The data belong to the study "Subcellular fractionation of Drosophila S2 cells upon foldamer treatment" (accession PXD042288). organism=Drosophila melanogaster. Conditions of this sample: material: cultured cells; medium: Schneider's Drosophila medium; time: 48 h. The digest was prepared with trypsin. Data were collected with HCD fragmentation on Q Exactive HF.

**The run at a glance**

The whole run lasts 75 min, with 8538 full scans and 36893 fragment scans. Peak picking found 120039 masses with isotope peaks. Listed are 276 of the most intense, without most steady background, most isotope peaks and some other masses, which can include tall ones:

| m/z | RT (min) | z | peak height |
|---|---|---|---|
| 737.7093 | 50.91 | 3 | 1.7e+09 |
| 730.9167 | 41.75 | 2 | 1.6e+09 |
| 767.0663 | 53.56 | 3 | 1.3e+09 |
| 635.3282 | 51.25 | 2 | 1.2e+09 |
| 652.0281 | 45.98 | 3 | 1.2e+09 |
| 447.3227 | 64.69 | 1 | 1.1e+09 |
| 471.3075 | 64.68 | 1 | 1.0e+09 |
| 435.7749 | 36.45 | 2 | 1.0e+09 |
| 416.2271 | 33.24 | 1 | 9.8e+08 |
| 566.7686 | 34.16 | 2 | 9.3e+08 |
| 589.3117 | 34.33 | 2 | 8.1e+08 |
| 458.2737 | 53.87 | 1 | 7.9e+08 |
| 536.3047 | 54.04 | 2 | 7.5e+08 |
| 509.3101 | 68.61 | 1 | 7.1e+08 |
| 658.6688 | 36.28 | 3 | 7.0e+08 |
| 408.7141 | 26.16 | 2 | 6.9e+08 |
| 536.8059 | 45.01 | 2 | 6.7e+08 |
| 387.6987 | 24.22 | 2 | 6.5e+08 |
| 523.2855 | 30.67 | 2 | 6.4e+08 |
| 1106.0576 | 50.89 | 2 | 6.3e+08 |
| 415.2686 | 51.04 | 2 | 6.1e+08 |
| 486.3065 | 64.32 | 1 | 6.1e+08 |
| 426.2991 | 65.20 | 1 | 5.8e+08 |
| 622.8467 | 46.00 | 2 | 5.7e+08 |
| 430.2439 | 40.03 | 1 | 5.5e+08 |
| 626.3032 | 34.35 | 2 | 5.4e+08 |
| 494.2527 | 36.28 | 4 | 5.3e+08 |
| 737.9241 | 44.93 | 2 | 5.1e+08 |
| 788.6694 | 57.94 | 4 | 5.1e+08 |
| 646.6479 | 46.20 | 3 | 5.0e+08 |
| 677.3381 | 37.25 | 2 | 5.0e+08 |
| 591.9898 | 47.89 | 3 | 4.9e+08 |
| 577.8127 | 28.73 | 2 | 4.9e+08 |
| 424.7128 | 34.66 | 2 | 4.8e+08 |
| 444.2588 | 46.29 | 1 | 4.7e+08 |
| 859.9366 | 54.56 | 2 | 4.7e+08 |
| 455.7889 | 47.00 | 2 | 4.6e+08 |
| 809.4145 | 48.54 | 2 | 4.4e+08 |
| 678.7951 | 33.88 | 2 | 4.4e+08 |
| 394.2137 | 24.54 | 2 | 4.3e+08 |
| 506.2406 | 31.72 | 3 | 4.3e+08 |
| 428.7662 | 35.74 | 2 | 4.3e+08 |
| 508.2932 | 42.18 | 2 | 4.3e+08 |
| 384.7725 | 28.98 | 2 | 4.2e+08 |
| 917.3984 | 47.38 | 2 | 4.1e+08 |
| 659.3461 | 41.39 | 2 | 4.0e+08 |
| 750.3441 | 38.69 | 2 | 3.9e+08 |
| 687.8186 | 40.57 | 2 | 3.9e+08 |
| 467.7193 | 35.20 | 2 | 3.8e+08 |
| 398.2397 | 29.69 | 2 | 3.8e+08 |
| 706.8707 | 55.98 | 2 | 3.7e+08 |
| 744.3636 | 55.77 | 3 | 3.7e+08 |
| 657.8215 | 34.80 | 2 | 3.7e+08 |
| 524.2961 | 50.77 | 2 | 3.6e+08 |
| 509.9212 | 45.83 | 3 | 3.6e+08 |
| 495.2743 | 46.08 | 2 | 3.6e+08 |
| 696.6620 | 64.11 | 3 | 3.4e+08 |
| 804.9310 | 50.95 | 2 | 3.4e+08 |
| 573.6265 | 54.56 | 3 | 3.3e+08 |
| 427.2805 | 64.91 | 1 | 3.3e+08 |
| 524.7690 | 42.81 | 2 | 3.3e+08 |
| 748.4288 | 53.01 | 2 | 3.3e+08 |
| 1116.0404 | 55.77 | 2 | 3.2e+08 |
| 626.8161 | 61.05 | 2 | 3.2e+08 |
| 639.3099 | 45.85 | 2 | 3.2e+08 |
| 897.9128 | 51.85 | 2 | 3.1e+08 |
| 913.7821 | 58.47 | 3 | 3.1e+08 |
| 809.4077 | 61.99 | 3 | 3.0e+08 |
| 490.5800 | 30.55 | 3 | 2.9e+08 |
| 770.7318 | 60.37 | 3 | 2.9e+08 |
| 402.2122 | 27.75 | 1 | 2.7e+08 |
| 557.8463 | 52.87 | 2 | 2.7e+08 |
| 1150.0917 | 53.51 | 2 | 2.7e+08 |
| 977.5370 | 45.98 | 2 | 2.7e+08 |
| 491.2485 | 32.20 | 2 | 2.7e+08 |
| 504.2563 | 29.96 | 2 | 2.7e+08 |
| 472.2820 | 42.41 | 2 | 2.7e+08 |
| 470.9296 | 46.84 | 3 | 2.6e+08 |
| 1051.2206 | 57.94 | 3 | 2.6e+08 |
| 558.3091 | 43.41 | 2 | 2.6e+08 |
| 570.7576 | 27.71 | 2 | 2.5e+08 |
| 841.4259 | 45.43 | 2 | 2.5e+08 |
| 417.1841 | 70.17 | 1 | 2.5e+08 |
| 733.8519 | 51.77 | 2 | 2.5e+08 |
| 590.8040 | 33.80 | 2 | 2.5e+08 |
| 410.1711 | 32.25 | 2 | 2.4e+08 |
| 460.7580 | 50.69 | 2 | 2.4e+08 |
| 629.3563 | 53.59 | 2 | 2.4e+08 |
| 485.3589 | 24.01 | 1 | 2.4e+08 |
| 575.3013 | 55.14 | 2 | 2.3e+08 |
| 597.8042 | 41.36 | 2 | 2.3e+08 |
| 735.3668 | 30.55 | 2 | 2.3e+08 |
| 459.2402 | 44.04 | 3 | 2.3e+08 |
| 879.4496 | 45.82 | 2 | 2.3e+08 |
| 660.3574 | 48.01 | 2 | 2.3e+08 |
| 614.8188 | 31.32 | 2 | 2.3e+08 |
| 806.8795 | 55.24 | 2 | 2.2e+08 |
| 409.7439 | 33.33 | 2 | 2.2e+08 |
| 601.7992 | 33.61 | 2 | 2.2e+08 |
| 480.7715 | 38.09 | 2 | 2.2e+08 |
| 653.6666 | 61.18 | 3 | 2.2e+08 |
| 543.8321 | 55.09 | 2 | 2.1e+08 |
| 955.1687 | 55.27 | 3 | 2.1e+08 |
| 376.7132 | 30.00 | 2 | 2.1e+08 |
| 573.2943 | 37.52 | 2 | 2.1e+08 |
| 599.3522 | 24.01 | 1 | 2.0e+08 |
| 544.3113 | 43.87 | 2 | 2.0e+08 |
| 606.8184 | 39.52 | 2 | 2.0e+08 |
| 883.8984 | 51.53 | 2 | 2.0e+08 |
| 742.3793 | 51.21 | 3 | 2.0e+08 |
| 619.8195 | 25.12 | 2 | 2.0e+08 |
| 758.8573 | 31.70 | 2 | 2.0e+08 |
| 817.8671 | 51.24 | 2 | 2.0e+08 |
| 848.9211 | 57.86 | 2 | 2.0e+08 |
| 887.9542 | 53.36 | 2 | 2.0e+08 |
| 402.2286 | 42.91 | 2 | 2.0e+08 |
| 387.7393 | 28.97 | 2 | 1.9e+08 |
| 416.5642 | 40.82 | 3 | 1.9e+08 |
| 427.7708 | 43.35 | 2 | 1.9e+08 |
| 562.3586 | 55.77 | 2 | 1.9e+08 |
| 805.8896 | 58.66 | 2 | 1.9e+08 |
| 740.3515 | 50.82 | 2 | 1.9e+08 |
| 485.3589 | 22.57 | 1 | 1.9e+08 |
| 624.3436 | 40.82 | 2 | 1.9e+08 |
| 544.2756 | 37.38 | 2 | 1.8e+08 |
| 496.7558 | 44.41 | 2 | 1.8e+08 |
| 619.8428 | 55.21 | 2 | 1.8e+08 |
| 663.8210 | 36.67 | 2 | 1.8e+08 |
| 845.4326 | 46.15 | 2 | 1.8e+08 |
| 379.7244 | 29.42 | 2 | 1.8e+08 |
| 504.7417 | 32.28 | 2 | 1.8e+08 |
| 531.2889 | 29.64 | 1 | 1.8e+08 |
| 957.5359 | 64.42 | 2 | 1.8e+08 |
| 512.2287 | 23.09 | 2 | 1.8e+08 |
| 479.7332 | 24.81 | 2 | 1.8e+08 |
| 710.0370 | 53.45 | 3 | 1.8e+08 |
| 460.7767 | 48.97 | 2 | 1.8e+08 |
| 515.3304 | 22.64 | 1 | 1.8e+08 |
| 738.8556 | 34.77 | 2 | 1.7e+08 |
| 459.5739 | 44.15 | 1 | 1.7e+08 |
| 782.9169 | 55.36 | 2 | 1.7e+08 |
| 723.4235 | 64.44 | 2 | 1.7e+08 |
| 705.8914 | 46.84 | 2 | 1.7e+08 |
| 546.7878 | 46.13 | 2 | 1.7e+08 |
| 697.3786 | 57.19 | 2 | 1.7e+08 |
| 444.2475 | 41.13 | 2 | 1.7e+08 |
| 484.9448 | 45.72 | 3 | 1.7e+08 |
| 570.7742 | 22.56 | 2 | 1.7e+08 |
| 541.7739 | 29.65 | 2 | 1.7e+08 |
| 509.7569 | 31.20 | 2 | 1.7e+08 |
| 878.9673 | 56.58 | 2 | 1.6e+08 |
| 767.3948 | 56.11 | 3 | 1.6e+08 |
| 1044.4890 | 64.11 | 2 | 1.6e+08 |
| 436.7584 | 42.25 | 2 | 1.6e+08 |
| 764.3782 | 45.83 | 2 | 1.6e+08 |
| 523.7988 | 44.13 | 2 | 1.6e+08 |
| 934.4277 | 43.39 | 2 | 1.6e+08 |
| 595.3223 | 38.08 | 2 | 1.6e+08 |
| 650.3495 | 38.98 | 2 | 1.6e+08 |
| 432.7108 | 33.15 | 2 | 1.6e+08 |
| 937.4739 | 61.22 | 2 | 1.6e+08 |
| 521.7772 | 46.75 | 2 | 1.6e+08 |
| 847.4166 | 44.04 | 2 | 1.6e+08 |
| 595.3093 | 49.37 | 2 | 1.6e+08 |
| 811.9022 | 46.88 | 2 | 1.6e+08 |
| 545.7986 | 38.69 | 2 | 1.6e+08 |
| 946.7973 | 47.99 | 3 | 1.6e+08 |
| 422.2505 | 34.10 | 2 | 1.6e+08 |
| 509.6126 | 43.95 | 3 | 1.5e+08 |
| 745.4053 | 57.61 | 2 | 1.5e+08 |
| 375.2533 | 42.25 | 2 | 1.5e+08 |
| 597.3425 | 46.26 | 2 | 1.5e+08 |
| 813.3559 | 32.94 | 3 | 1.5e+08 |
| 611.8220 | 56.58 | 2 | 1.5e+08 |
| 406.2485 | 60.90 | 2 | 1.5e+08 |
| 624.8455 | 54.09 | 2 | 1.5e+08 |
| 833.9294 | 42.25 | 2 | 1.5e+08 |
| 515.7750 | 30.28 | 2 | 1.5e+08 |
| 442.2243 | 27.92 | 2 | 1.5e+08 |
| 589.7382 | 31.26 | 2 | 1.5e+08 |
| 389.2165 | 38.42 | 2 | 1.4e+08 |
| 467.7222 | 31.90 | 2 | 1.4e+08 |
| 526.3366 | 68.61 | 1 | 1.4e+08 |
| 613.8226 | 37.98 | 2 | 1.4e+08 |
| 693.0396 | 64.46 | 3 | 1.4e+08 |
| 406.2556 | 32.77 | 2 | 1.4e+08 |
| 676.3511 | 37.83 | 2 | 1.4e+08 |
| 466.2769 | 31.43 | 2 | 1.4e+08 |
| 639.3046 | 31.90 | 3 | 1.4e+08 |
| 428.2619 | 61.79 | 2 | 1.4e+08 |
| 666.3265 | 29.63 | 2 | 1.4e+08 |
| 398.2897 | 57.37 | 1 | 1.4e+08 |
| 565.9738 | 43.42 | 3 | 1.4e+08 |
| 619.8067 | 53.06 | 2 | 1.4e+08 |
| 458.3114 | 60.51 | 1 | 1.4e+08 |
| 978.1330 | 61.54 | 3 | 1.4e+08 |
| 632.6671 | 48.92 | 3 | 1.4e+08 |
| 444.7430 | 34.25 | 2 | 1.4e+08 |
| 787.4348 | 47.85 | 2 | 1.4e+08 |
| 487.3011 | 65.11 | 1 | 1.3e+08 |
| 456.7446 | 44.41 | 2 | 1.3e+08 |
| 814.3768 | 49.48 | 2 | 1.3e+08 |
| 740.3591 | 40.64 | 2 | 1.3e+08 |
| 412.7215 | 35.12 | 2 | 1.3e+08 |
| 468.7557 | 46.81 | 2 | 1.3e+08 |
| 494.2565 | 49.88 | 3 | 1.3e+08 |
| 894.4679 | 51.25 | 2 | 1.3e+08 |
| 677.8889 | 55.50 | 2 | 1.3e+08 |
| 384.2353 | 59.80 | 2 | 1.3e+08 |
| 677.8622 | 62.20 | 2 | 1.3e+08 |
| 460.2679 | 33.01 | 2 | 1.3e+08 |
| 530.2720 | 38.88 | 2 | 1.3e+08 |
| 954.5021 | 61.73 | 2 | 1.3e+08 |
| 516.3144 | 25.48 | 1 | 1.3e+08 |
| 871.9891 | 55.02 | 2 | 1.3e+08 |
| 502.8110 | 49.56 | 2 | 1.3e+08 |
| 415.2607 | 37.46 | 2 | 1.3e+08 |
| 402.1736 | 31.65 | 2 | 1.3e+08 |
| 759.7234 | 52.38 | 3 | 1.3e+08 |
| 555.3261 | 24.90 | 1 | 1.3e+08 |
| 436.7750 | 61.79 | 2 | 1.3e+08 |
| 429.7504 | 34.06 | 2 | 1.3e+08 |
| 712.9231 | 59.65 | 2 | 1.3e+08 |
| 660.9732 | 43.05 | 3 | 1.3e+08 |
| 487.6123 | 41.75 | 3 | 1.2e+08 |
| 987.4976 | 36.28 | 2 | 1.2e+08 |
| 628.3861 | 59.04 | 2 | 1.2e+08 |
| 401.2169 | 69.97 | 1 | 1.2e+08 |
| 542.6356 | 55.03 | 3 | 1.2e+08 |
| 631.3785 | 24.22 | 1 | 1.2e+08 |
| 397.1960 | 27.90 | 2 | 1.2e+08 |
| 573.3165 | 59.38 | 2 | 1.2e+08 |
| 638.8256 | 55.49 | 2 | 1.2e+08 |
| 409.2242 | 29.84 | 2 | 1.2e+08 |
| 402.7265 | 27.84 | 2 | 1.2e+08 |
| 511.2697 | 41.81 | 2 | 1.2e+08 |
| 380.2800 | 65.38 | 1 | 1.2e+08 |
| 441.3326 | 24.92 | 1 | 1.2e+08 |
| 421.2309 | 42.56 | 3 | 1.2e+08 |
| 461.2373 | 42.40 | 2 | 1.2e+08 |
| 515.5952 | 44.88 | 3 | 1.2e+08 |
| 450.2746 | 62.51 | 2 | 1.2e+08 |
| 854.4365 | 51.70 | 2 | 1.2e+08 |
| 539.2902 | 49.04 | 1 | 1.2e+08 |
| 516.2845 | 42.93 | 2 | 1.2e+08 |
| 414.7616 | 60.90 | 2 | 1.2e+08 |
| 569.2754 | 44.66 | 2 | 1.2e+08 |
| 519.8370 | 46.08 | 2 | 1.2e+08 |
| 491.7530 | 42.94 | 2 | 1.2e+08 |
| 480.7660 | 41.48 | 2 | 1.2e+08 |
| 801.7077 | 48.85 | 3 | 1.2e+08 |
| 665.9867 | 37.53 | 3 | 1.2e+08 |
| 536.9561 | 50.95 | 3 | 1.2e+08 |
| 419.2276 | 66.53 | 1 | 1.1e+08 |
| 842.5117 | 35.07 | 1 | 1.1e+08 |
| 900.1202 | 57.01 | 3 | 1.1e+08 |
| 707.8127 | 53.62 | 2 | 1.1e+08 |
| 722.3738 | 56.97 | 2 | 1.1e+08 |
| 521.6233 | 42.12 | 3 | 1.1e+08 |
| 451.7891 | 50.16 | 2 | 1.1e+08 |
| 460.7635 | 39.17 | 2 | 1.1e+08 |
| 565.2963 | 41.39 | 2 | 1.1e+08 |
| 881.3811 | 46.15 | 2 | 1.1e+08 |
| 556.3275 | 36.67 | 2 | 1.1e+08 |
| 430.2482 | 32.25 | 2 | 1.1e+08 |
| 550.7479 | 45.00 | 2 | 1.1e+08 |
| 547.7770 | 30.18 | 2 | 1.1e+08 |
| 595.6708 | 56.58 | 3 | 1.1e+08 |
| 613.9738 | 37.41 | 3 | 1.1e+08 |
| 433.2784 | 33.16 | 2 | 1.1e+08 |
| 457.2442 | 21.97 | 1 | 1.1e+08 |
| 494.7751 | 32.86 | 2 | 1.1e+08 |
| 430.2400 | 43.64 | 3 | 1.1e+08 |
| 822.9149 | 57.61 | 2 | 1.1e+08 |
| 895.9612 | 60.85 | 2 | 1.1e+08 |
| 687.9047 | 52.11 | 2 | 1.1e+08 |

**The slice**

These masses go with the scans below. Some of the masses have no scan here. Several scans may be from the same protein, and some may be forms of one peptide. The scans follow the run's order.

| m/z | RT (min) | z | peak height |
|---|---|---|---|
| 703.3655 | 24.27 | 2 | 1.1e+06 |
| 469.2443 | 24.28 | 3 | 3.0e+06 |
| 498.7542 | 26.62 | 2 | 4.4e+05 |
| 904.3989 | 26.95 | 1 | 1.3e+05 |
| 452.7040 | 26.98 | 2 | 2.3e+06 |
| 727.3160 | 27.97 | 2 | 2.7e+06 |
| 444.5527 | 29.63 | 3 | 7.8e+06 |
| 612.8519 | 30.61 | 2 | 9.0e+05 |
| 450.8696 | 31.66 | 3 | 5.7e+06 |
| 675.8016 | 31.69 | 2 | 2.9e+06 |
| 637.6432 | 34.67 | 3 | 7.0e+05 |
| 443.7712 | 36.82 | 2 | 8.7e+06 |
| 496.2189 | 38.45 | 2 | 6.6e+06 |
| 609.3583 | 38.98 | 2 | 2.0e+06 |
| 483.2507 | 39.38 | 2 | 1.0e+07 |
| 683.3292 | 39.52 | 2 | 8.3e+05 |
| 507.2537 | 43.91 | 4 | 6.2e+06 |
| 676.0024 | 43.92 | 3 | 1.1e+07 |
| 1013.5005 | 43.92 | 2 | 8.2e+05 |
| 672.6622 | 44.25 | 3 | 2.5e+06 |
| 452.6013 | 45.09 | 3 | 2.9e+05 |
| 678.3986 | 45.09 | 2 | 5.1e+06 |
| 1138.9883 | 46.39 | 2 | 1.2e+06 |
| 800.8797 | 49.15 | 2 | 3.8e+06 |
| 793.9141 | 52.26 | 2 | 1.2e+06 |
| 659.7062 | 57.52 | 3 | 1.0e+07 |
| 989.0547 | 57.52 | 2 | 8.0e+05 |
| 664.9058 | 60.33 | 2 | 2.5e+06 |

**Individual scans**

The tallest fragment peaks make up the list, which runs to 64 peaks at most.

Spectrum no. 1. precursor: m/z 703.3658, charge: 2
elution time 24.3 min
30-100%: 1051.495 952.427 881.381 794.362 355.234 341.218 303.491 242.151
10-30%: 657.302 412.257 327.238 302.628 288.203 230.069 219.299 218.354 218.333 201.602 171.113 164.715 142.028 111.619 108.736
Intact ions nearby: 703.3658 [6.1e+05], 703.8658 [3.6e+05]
Potential peptides: {"IGALVASHGHDNSK": "confident, 99%"}
Fragment assignments: b2 = 171.113 | b3 = 242.151 | a4 = 327.238 | int. GALV = 341.218 | b4 = 355.234 | y6 = 657.302 | y7 = 794.362 | y8 = 881.381 | y9 = 952.427 | y10 = 1051.495

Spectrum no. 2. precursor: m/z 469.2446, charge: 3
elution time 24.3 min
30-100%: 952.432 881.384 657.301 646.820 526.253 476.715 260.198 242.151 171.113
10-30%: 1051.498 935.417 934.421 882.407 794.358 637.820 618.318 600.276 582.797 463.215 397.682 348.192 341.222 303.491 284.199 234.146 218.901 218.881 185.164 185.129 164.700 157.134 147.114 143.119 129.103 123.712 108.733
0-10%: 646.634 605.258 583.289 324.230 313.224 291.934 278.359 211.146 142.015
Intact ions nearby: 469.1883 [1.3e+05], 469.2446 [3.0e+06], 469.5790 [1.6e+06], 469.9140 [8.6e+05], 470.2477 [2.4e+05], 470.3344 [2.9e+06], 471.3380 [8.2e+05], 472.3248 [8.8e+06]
The same neutral mass as scan 1, in a different charge state and at about the same time. The peaks in common include that scan's b2, b3, y6, y7, y8, y9 and y10.
Potential peptides: {"IGALVASHGHDNSK": "confident, 99%"}
Fragment assignments: y1-H2O = 129.103 | a2 = 143.119 | y1 = 147.114 | int. AL-CO = 157.134 | b2 = 171.113 | int. AL = 185.129 | y2 = 234.146 | b3 = 242.151 | int. ALV = 284.199 | int. GALV = 341.222 | y3 = 348.192 | y7^2 = 397.682 | y4 = 463.215 | y9^2 = 476.715 | y10^2 = 526.253 | y11^2 = 582.797 | y5 = 600.276 | y12^2 = 618.318 | y13-H2O^2 = 637.820 | y13^2 = 646.820 | y6 = 657.301 | y7 = 794.358 | y8 = 881.384 | y9-H2O = 934.421 | y9-H2O+i = 935.417 | y9 = 952.432 | y10 = 1051.498

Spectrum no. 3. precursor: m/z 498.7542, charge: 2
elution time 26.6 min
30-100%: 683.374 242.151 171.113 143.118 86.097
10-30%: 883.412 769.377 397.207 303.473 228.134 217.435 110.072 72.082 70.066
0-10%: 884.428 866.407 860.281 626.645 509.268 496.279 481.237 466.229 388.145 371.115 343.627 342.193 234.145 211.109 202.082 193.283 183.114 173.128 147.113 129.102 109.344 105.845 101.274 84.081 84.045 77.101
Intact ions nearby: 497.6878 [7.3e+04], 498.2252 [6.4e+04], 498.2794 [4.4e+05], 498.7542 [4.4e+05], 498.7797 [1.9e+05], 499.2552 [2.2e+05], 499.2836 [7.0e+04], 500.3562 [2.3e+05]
Potential peptides: {"INSGEVYSK": "confident, 99%"}
Fragment assignments: imm V = 72.082 | imm E-H2O = 84.045 | imm K-NH3 = 84.081 | imm L/I = 86.097 | y1-H2O = 129.102 | y1 = 147.113 | b2-NH3 = 211.109 | b2 = 228.134 | y2 = 234.145 | int. NSGE = 388.145 | y3 = 397.207 | y4 = 496.279 | y7 = 769.377 | y8 = 883.412

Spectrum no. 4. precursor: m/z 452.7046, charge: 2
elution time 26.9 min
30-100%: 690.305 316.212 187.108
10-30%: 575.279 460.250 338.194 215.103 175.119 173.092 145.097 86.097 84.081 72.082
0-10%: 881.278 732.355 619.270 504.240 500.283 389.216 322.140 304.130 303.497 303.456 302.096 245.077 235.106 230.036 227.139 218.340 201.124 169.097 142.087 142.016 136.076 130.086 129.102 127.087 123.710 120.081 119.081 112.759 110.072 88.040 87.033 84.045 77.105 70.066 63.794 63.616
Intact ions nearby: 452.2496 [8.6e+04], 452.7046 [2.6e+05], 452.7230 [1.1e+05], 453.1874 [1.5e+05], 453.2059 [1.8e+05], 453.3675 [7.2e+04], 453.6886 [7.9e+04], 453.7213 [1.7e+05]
Potential peptides: {"DVDDAVDR": "probable, 85%"}
Fragment assignments: imm V = 72.082 | a1 = 88.040 | y1 = 175.119 | a2 = 187.108 | b2 = 215.103 | int. DDA = 302.096 | y3 = 389.216 | y4 = 460.250 | y5 = 575.279 | y6 = 690.305

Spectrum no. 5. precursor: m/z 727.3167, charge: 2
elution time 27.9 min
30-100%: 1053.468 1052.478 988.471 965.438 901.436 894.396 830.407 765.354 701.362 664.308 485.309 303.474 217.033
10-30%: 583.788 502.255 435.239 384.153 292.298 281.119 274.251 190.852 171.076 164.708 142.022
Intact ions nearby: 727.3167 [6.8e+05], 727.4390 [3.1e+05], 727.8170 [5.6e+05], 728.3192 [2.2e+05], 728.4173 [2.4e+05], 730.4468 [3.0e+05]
Potential peptides: {"TDGGASAETGGDM(+15.99)LR": "probable, 90%"}
Fragment assignments: b5-H2O = 384.153 | y3 = 435.239 | y6 = 664.308 | y7-CH4SO = 701.362 | y7 = 765.354 | y8 = 894.396 | y9-CH4SO = 901.436 | y9 = 965.438 | y10-CH4SO = 988.471 | y10 = 1052.478

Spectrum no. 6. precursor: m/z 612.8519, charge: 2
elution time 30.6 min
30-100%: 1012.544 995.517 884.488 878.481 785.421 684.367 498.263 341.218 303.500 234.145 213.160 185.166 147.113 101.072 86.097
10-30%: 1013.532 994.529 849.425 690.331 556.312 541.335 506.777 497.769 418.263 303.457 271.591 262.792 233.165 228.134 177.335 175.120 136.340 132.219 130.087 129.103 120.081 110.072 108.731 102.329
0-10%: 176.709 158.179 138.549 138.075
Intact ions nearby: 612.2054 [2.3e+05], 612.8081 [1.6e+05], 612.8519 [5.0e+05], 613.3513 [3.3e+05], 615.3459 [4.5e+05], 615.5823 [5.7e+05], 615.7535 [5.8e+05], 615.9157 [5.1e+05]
Potential peptides: {"LVQVTHEALSK": "confident, 99%"}
Fragment assignments: imm L/I = 86.097 | imm Q = 101.072 | imm H = 110.072 | y1-H2O = 129.103 | y1-NH3 = 130.087 | y1 = 147.113 | a2 = 185.166 | b2 = 213.160 | int. VQ = 228.134 | y2 = 234.145 | b3 = 341.218 | y4 = 418.263 | y9-H2O^2 = 497.769 | y9-NH3^2 = 498.263 | y9^2 = 506.777 | b5 = 541.335 | y10^2 = 556.312 | y6 = 684.367 | y7 = 785.421 | b8 = 878.481 | y8 = 884.488 | y9-H2O = 994.529 | y9-NH3 = 995.517 | y9 = 1012.544

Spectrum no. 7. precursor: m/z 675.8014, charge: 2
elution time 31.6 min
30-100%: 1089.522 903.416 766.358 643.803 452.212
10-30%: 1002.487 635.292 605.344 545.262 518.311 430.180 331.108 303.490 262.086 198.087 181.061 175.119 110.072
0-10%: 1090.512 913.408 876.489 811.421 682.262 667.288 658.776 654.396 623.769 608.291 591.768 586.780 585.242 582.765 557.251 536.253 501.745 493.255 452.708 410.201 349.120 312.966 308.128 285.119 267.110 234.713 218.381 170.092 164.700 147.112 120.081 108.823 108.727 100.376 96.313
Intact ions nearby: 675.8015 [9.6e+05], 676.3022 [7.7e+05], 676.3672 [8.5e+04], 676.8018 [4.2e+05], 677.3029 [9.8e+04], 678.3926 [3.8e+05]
Potential peptides: {"NM[+15.9949]SVHC[+58.0055]SPVFR": "probable, 90%"}
Fragment assignments: imm H = 110.072 | imm F = 120.081 | y1 = 175.119 | b2-CH4SO = 198.087 | b2 = 262.086 | b3-CH4SO = 285.119 | b3-H2O = 331.108 | b3 = 349.120 | b4-H2O = 430.180 | y7^2 = 452.212 | y8^2 = 501.745 | y4 = 518.311 | y9-H2O^2 = 536.253 | y9^2 = 545.262 | a5 = 557.251 | b5 = 585.242 | y5 = 605.344 | parent-CH4SO^2 = 643.803 | parent-NH3^2 = 667.288 | b6-CH4SO = 682.262 | y6 = 766.358 | y7 = 903.416 | y8 = 1002.487 | y9 = 1089.522

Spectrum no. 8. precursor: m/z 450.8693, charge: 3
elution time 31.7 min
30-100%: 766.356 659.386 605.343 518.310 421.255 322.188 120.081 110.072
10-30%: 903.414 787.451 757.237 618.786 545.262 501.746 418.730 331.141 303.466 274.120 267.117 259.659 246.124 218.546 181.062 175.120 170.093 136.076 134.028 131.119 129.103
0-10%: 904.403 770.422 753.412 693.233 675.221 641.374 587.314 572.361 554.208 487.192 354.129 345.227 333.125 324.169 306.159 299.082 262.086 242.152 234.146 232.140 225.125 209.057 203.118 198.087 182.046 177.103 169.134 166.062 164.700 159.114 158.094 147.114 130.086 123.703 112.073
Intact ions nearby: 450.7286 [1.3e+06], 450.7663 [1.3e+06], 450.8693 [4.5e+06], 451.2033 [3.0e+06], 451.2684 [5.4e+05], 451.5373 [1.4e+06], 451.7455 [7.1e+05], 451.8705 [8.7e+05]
Same neutral mass as scan 7, in a different charge state and at about the same time. The peaks in common include that scan's b2, y1, y4, y5, y6, y7, y8^2 and y9^2.
Potential peptides: {"NM[+15.9949]SVHC[+58.0055]SPVFR": "probable, 90%"}
Fragment assignments: imm H = 110.072 | imm F = 120.081 | y1-NH3 = 158.094 | y1 = 175.120 | b2-CH4SO = 198.087 | y4^2 = 259.659 | b2 = 262.086 | int. HC[+58.0055] = 299.082 | int. SVH-H2O = 306.159 | y2 = 322.188 | int. SVH = 324.169 | y3 = 421.255 | y8^2 = 501.746 | y4 = 518.310 | y9^2 = 545.262 | y5 = 605.343 | y10^2 = 618.786 | y6 = 766.356 | y7 = 903.414

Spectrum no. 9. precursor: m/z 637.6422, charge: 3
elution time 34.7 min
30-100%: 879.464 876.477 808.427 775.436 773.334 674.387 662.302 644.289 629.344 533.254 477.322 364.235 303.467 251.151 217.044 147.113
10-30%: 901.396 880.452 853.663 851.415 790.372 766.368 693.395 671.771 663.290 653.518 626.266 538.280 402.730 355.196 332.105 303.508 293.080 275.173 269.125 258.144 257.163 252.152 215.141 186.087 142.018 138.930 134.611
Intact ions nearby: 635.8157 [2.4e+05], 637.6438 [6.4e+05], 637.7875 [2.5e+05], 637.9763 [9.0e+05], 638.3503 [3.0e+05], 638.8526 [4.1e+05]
Potential peptides: {"LHLITDDANQQEEEQK": "confident, 99%"}
Fragment assignments: y1 = 147.113 | int. AN = 186.087 | int. IT = 215.141 | b2 = 251.151 | y2-H2O = 257.163 | y2-NH3 = 258.144 | y2 = 275.173 | b3 = 364.235 | b4 = 477.322 | y4 = 533.254 | y5-H2O = 644.289 | y5 = 662.302 | b6 = 693.395 | y6-NH3 = 773.334 | y6 = 790.372 | b7 = 808.427 | b8 = 879.464 | y7-NH3 = 901.396

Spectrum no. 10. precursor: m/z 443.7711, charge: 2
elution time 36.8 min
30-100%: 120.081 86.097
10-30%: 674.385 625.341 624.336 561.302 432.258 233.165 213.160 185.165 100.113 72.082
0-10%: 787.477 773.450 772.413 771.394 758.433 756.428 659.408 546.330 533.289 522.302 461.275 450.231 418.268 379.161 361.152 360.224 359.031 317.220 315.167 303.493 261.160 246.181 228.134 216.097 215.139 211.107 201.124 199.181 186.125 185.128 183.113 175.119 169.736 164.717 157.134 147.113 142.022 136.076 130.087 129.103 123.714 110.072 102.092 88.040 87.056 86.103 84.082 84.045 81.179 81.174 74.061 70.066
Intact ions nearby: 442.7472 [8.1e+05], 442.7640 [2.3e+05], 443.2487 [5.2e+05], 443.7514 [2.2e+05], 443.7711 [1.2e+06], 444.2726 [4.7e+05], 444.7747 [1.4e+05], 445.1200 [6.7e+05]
Potential peptides: {"INLQTGLK": "probable, 95%"}
Fragment assignments: imm T = 74.061 | imm Q-NH3 = 84.045 | imm K-NH3 = 84.082 | imm L/I = 86.097 | imm N = 87.056 | y1-H2O = 129.103 | y1-NH3 = 130.087 | y1 = 147.113 | y4-NH3^2 = 201.124 | b2-NH3 = 211.107 | b2 = 228.134 | y3 = 317.220 | y4 = 418.268 | y5 = 546.330 | y6 = 659.408 | y7-NH3 = 756.428 | y7 = 773.450

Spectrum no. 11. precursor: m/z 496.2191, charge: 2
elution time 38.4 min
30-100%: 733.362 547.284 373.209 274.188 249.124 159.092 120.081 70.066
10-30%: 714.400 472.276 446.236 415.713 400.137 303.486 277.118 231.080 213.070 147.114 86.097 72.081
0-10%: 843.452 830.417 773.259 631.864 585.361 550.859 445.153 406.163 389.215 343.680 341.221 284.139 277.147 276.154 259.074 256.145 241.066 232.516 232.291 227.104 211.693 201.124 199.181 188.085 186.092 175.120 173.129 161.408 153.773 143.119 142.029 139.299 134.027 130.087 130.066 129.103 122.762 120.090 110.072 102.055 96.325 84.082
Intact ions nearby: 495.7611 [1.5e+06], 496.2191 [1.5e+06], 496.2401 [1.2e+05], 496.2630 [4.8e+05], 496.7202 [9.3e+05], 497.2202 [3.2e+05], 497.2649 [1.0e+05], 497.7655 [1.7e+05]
Potential peptides: {"C[+58.0055]PWTGDVR": "probable, 90%"}
Fragment assignments: imm P = 70.066 | imm V = 72.081 | a1 = 134.027 | imm W = 159.092 | y1 = 175.120 | a2 = 231.080 | b2-H2O = 241.066 | int. PW-CO = 256.145 | b2 = 259.074 | y2 = 274.188 | int. PW = 284.139 | y3 = 389.215 | y7^2 = 415.713 | b3 = 445.153 | y4 = 446.236 | y5 = 547.284 | y6 = 733.362 | y7 = 830.417
Likely co-fragmented peptide: FEELVPEK (2+, m/z 495.76): y1 = 147.114 | y2 = 276.154 | b2 = 277.118 | y3 = 373.209 | b3 = 406.163 | y4 = 472.276 | y5 = 585.361 | y6 = 714.400 | y7 = 843.452

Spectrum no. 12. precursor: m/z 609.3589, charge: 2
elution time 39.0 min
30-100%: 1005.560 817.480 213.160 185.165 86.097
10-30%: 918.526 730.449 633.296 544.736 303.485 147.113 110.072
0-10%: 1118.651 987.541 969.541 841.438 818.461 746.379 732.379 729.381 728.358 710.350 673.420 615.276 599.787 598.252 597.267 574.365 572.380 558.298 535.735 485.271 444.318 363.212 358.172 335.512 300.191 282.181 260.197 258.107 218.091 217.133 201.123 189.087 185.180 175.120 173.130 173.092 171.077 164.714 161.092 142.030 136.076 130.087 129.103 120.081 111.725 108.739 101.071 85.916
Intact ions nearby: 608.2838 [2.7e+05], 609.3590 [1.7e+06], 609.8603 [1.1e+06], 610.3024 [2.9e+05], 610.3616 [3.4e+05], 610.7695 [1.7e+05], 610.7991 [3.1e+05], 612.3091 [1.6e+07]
Potential peptides: {"VLSTSGTQALIK": "confident, 99%"}
Fragment assignments: imm L/I = 86.097 | imm Q = 101.071 | y1-H2O = 129.103 | y1-NH3 = 130.087 | y1 = 147.113 | int. ST-CO = 161.092 | int. ST-H2O = 171.077 | int. LS-CO = 173.130 | a2 = 185.165 | int. ST = 189.087 | int. LS = 201.123 | b2 = 213.160 | y2 = 260.197 | b3-H2O = 282.181 | b3 = 300.191 | int. GTQA = 358.172 | y4 = 444.318 | y5 = 572.380 | y6 = 673.420 | y7 = 730.449 | y8 = 817.480 | y9 = 918.526 | y10-H2O = 987.541 | y10 = 1005.560 | y11 = 1118.651

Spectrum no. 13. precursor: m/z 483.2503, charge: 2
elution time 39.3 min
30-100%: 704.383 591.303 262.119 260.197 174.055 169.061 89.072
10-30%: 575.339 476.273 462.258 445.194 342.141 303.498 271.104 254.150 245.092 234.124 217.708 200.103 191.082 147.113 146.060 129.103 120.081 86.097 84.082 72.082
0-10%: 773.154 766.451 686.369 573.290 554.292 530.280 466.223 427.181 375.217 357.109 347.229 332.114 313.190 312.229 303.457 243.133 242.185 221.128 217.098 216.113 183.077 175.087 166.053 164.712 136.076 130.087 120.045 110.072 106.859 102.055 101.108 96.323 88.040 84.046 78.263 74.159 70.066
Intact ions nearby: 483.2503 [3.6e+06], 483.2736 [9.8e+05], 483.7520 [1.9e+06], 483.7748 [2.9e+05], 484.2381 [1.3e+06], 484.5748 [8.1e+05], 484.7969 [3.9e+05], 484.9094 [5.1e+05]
Potential peptides: {"NFEVESLK": "confident, 99%"}
Fragment assignments: imm V = 72.082 | imm E-H2O = 84.046 | imm K-NH3 = 84.082 | imm L/I = 86.097 | imm K = 101.108 | imm E = 102.055 | imm F = 120.081 | y1-H2O = 129.103 | y1-NH3 = 130.087 | y1 = 147.113 | a2 = 234.124 | y2-H2O = 242.185 | b2-NH3 = 245.092 | y2 = 260.197 | b2 = 262.119 | y3 = 347.229 | int. EVES = 445.194 | y4 = 476.273 | y5 = 575.339 | y6-H2O = 686.369 | y6 = 704.383

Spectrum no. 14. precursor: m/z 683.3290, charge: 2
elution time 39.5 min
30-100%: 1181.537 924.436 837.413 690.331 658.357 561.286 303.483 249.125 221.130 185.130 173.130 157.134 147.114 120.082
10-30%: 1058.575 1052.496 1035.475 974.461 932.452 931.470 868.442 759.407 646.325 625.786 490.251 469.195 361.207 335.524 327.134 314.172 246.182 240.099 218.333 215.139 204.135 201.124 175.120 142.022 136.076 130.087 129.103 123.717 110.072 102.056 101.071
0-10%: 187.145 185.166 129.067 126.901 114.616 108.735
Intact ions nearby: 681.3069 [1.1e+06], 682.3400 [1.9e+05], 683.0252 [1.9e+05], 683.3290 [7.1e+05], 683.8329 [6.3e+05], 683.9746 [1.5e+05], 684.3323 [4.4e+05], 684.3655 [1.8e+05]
Potential peptides: {"ALEQSFEAEDVK": "confident, 99%"}
Fragment assignments: imm Q = 101.071 | imm E = 102.056 | imm F = 120.082 | y1-H2O = 129.103 | y1-NH3 = 130.087 | y1 = 147.114 | a2 = 157.134 | b2 = 185.130 | y2 = 246.182 | b3 = 314.172 | y3 = 361.207 | y4 = 490.251 | y5 = 561.286 | y6 = 690.331 | y7 = 837.413 | y8 = 924.436 | y9-NH3 = 1035.475 | y9 = 1052.496 | y10 = 1181.537

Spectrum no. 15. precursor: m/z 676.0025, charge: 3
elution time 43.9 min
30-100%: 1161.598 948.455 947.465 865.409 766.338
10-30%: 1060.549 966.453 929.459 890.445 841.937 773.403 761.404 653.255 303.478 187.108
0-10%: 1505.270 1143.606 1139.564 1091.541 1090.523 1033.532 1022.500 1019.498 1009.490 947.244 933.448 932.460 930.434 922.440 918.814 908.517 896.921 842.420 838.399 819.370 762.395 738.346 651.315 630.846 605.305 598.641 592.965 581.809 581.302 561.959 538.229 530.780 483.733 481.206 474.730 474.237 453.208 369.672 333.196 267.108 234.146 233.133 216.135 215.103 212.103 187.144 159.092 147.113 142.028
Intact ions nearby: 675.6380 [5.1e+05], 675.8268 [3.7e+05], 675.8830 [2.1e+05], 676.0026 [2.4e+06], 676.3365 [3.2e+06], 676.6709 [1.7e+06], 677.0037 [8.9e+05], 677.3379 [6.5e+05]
Potential peptides: {"DVEHGDIVTIGEC[+58.0055]RPLSK": "probable, 90%"}
Fragment assignments: y1 = 147.113 | a2 = 187.108 | b2 = 215.103 | y2-H2O = 216.135 | y2 = 234.146 | int. EH = 267.108 | a4 = 453.208 | y8^2 = 474.237 | b9-H2O^2 = 474.730 | b4 = 481.206 | b9^2 = 483.733 | y9^2 = 530.780 | b5 = 538.229 | y10^2 = 581.302 | y10^2+i = 581.809 | b6 = 653.255 | a7 = 738.346 | y6 = 761.404 | b7 = 766.338 | y14^2 = 773.403 | y15^2 = 841.937 | b8 = 865.409 | y7 = 890.445 | y8-H2O = 929.459 | y8-NH3 = 930.434 | y8 = 947.465 | b9 = 966.453 | y9 = 1060.549 | y10 = 1161.598

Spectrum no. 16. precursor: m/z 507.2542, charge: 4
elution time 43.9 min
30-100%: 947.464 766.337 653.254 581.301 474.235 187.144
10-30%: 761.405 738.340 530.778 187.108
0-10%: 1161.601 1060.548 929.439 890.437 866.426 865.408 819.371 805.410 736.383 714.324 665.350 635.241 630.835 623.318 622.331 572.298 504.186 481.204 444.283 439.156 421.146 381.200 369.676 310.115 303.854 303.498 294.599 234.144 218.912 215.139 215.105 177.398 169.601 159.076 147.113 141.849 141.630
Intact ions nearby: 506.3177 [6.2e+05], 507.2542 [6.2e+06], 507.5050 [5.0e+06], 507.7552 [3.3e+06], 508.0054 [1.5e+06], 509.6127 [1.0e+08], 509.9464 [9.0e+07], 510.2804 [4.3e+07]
The same neutral mass as scan 15, at another charge and at about the same time. Shared peaks include scan 15's y6, y7, y8, y8^2, y9, y9^2, y10 and y10^2.
Potential peptides: {"DVEHGDIVTIGEC[+58.0055]RPLSK": "probable, 90%"}
Fragment assignments: y1 = 147.113 | a2 = 187.108 | int. TI-CO = 187.144 | b2 = 215.105 | int. TI = 215.139 | y2 = 234.144 | int. HGD = 310.115 | y6^2 = 381.200 | int. EHGD = 439.156 | y4 = 444.283 | y8^2 = 474.235 | b4 = 481.204 | int. GEC[+58.0055]R = 504.186 | y9^2 = 530.778 | y10-H2O^2 = 572.298 | y10^2 = 581.301 | y11^2 = 630.835 | b6-H2O = 635.241 | b6 = 653.254 | y13-NH3^2 = 736.383 | a7 = 738.340 | y6 = 761.405 | b7 = 766.337 | b8 = 865.408 | y7 = 890.437 | y8 = 947.464 | y9 = 1060.548 | y10 = 1161.601

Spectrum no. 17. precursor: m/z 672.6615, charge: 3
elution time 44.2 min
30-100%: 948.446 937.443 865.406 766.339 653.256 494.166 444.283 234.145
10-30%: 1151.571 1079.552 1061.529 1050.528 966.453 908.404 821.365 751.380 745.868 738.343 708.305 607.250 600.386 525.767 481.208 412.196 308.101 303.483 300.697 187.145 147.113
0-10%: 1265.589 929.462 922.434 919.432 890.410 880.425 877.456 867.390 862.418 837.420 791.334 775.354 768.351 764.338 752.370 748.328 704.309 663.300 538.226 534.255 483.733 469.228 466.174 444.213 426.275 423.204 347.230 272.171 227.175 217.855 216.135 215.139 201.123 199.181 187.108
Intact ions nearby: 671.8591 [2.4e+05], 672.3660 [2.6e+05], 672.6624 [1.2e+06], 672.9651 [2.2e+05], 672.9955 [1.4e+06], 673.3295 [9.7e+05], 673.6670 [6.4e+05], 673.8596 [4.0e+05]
Potential peptides: {"DVEHGDIVTIGEC[+47.9847]RPLSK": "possible, 40%"}
Fragment assignments: y1 = 147.113 | a2 = 187.108 | int. TI-CO = 187.145 | int. VT = 201.123 | int. TI = 215.139 | y2-H2O = 216.135 | y2 = 234.145 | y5^2 = 300.697 | int. C[+47.9847]R = 308.101 | y3 = 347.230 | y4-H2O = 426.275 | y4 = 444.283 | y8^2 = 469.228 | b4 = 481.208 | b9^2 = 483.733 | int. GEC[+47.9847]R = 494.166 | y9^2 = 525.767 | b5 = 538.226 | y5 = 600.386 | b6 = 653.256 | a7 = 738.343 | b7-H2O = 748.328 | y6 = 751.380 | b7 = 766.339 | y7-H2O = 862.418 | b8 = 865.406 | y7 = 880.425 | y8-H2O = 919.432 | y8 = 937.443 | b9-H2O = 948.446 | b9 = 966.453 | y9 = 1050.528 | b10-H2O = 1061.529 | b10 = 1079.552 | y10 = 1151.571 | b12 = 1265.589

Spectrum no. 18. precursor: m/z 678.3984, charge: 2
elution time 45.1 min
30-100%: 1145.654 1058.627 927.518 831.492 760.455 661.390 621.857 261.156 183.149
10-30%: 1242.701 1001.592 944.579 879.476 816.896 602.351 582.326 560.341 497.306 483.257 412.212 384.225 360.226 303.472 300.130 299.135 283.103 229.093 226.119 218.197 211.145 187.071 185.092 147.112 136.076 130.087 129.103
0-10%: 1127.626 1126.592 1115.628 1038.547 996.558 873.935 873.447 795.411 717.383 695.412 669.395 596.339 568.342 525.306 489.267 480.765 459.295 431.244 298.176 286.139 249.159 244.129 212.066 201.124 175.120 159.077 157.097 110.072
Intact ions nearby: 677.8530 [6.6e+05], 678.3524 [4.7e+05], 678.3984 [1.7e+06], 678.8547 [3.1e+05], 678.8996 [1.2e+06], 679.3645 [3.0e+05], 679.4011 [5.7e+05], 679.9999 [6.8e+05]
Potential peptides: {"LPSGGLAVTTVVNK": "confident, 99%"}
Fragment assignments: y1-H2O = 129.103 | y1-NH3 = 130.087 | y1 = 147.112 | int. PS-CO = 157.097 | a2 = 183.149 | int. PS = 185.092 | int. VT = 201.124 | b2 = 211.145 | y2-NH3 = 244.129 | y2 = 261.156 | b3 = 298.176 | int. PSGG = 299.135 | y3 = 360.226 | a5 = 384.225 | b5 = 412.212 | y4 = 459.295 | int. PSGGLA = 483.257 | a6 = 497.306 | b6 = 525.306 | y5 = 560.341 | a7 = 568.342 | b7 = 596.339 | y13^2 = 621.857 | y6 = 661.390 | parent-H2O^2 = 669.395 | b8 = 695.412 | y7 = 760.455 | y8 = 831.492 | y9 = 944.579 | b11 = 996.558 | y10 = 1001.592 | y11 = 1058.627 | y12-H2O = 1127.626 | y12 = 1145.654 | y13 = 1242.701
Likely co-fragmented peptide: NNAQPLDLGDGLK (2+, m/z 677.85): b2 = 229.093 | b3 = 300.130 | y5 = 489.267 | y6 = 602.351 | y7 = 717.383 | y9 = 927.518

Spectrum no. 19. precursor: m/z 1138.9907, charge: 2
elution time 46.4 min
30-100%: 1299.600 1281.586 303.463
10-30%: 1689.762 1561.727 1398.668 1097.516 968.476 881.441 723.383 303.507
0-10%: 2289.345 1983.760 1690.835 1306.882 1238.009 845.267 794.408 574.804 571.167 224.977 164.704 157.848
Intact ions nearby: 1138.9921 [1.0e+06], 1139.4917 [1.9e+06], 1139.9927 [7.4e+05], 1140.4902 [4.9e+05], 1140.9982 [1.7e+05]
Potential peptides: no reliable match

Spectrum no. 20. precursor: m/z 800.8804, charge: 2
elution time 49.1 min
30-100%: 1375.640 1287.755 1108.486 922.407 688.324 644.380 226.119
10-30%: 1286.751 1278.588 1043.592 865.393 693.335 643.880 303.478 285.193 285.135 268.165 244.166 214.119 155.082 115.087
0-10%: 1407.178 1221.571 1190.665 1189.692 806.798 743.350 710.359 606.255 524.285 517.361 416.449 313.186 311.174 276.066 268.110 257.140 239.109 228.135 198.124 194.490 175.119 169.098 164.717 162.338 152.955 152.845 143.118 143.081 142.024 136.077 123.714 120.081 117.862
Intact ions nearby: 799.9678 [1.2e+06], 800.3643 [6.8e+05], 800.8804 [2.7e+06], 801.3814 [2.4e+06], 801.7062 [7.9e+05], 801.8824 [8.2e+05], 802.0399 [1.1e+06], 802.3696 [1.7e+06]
Potential peptides: {"PQPGLWGGDFGANER": "confident, 99%"}
Fragment assignments: imm F = 120.081 | int. PG = 155.082 | y1 = 175.119 | a2 = 198.124 | b2 = 226.119 | int. PGL = 268.165 | y13^2 = 688.324 | y6 = 693.335 | y14-H2O^2 = 743.350 | y8 = 865.393 | y9 = 922.407 | y10 = 1108.486 | y11 = 1221.571 | y12 = 1278.588 | y13 = 1375.640

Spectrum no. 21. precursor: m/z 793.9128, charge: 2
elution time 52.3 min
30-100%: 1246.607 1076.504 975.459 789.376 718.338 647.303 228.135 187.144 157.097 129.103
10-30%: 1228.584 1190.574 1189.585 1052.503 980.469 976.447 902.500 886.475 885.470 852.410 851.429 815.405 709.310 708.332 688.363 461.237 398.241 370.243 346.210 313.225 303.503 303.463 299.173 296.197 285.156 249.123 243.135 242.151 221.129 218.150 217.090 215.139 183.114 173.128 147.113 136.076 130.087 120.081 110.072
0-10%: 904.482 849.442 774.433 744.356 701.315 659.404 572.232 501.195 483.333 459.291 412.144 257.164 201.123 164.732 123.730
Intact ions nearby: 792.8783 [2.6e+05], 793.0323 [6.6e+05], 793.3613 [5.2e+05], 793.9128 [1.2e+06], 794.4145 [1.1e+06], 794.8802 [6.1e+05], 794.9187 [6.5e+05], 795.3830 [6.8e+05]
Potential peptides: {"GVALGLTWAAGENEAK": "confident, 99%"}
Fragment assignments: a2 = 129.103 | y1-NH3 = 130.087 | y1 = 147.113 | b2 = 157.097 | y2-NH3 = 201.123 | y2 = 218.150 | b3 = 228.135 | int. ALG = 242.151 | a5 = 370.243 | b5 = 398.241 | y4 = 461.237 | y6 = 647.303 | y7-NH3 = 701.315 | y7 = 718.338 | y8 = 789.376 | y9 = 975.459 | y10 = 1076.504 | y11 = 1189.585 | y12 = 1246.607
Likely co-fragmented peptide: TIDFDM(+15.99)AESM(+15.99)NSVQDLSLAQK (3+, m/z 792.36): b2 = 215.139 | y3 = 346.210 | y4 = 459.291 | y7 = 774.433 | y8 = 902.500

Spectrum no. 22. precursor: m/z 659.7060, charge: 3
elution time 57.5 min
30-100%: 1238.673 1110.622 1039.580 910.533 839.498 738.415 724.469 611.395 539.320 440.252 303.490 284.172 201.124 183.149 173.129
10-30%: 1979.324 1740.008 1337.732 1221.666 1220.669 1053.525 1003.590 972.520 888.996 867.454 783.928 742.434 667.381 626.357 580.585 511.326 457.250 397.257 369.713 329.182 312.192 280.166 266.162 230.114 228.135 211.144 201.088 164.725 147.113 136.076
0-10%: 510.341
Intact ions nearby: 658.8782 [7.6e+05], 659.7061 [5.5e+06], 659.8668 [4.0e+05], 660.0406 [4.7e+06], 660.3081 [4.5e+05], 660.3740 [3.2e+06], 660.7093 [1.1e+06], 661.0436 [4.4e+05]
Potential peptides: {"ISPLTQVQAEADLTLLHK": "confident, 99%"}
Fragment assignments: y1 = 147.113 | a2 = 173.129 | int. PL-CO = 183.149 | int. AE = 201.088 | b2 = 201.124 | int. PL = 211.144 | int. QV = 228.135 | int. TQ = 230.114 | y2-H2O = 266.162 | b3-H2O = 280.166 | y2 = 284.172 | int. PLT = 312.192 | int. TQV = 329.182 | y3 = 397.257 | int. PLTQ = 440.252 | y4 = 510.341 | int. PLTQV = 539.320 | y5 = 611.395 | int. PLTQVQ = 667.381 | y6 = 724.469 | y14^2 = 783.928 | y7 = 839.498 | y16^2 = 888.996 | y8 = 910.533 | y9 = 1039.580 | y10 = 1110.622 | y11-H2O = 1220.669 | y11-H2O+i = 1221.666 | y11 = 1238.673 | y12 = 1337.732

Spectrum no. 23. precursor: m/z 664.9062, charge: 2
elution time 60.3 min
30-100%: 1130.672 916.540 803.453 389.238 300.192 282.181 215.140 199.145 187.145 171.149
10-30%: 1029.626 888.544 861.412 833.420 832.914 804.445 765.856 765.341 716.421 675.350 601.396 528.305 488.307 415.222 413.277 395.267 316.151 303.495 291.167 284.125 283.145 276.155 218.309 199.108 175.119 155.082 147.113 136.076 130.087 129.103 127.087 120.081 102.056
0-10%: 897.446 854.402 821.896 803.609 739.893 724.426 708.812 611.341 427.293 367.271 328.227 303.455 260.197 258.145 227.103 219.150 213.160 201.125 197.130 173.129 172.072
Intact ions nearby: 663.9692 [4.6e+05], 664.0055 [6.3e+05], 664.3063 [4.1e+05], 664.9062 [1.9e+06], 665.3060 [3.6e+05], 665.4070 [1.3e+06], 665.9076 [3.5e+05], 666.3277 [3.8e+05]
Potential peptides: {"VVTLISDLVLEK": "confident, 99%"}
Fragment assignments: imm E = 102.056 | y1-H2O = 129.103 | y1-NH3 = 130.087 | y1 = 147.113 | a2 = 171.149 | int. VT-CO = 173.129 | int. TL-CO = 187.145 | int. TL-H2O = 197.130 | b2 = 199.145 | int. VT = 201.125 | int. LV = 213.160 | int. TL = 215.140 | y2-H2O = 258.145 | y2 = 276.155 | b3-H2O = 282.181 | b3 = 300.192 | int. ISD = 316.151 | y3 = 389.238 | b4-H2O = 395.267 | b4 = 413.277 | int. SDLV = 415.222 | int. VTLI = 427.293 | y4 = 488.307 | y5 = 601.396 | y6 = 716.421 | y7 = 803.453 | y8 = 916.540 | y9 = 1029.626 | y10 = 1130.672

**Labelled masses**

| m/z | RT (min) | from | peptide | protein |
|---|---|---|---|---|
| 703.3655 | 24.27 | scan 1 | IGALVASHGHDNSK | LD30995p (Q9VI64) |
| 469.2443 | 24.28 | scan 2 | IGALVASHGHDNSK | LD30995p (Q9VI64) |
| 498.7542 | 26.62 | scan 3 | INSGEVYSK | LD25466p (Q9VK63) |
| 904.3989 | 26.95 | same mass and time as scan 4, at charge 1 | DVDDAVDR | LD30995p (Q9VI64) |
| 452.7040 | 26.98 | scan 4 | DVDDAVDR | LD30995p (Q9VI64) |
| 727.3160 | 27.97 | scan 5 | TDGGASAETGGDM(+15.99)LR | LD30995p (Q9VI64) |
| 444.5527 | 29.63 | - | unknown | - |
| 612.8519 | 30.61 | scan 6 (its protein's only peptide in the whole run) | LVQVTHEALSK | MAP1A (rests on one peptide) |
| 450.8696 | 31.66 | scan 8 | NM[+15.9949]SVHC[+58.0055]SPVFR | RpS11 |
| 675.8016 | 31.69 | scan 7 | NM[+15.9949]SVHC[+58.0055]SPVFR | RpS11 |
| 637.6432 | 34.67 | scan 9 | LHLITDDANQQEEEQK | LD25466p (Q9VK63) |
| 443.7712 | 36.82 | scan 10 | INLQTGLK | Sil1 |
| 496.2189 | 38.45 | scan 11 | C[+58.0055]PWTGDVR | RpS11 |
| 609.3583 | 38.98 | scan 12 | VLSTSGTQALIK | Sil1 |
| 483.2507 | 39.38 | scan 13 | NFEVESLK | LD25466p (Q9VK63) |
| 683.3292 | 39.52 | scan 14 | ALEQSFEAEDVK | LD25466p (Q9VK63) |
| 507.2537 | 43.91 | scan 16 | DVEHGDIVTIGEC[+58.0055]RPLSK | RpS11 |
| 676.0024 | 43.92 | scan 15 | DVEHGDIVTIGEC[+58.0055]RPLSK | RpS11 |
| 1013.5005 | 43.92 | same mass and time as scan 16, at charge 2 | DVEHGDIVTIGEC[+58.0055]RPLSK | RpS11 |
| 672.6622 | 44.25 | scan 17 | DVEHGDIVTIGEC[+47.9847]RPLSK (only a guess) | RpS11, if the peptide is right |
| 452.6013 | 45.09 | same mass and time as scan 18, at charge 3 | LPSGGLAVTTVVNK | LD30995p (Q9VI64) |
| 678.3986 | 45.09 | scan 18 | LPSGGLAVTTVVNK | LD30995p (Q9VI64) |
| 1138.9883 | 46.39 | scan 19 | unknown | - |
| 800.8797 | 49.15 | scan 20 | PQPGLWGGDFGANER | LD30995p (Q9VI64) |
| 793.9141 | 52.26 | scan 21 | GVALGLTWAAGENEAK | LD30995p (Q9VI64) |
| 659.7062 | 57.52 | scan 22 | ISPLTQVQAEADLTLLHK | LD30995p (Q9VI64) |
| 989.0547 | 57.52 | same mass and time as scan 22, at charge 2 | ISPLTQVQAEADLTLLHK | LD30995p (Q9VI64) |
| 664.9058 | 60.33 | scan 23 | VVTLISDLVLEK | Sil1 |

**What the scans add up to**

- Scans 1, 2, 4, 5, 18, 20, 21 and 22: 7 peptides of LD30995p (Dmel\CG10098, Q9VI64). These scans cover residues 50-64, 70-100, 120-141, 174-187 and 282-299 of its 353 residues.
- Scans 3, 9, 13 and 14: 4 peptides of LD25466p (Dmel\CG5776, Q9VK63). These scans cover residues 67-74, 249-264, 341-349 and 758-769 of its 799 residues.
- Scans 7, 8, 11, 15 and 16: 3 peptides of Small ribosomal subunit protein uS17 (RpS11, Q0E9B6). These scans cover residues 57-64 and 105-133 of its 155 residues. Scan 17 may belong here too.
- Scans 10, 12 and 23: 3 peptides of Nucleotide exchange factor Sil1 (Sil1, Q9VBV5). These scans cover residues 57-64, 270-281 and 296-307 of its 429 residues.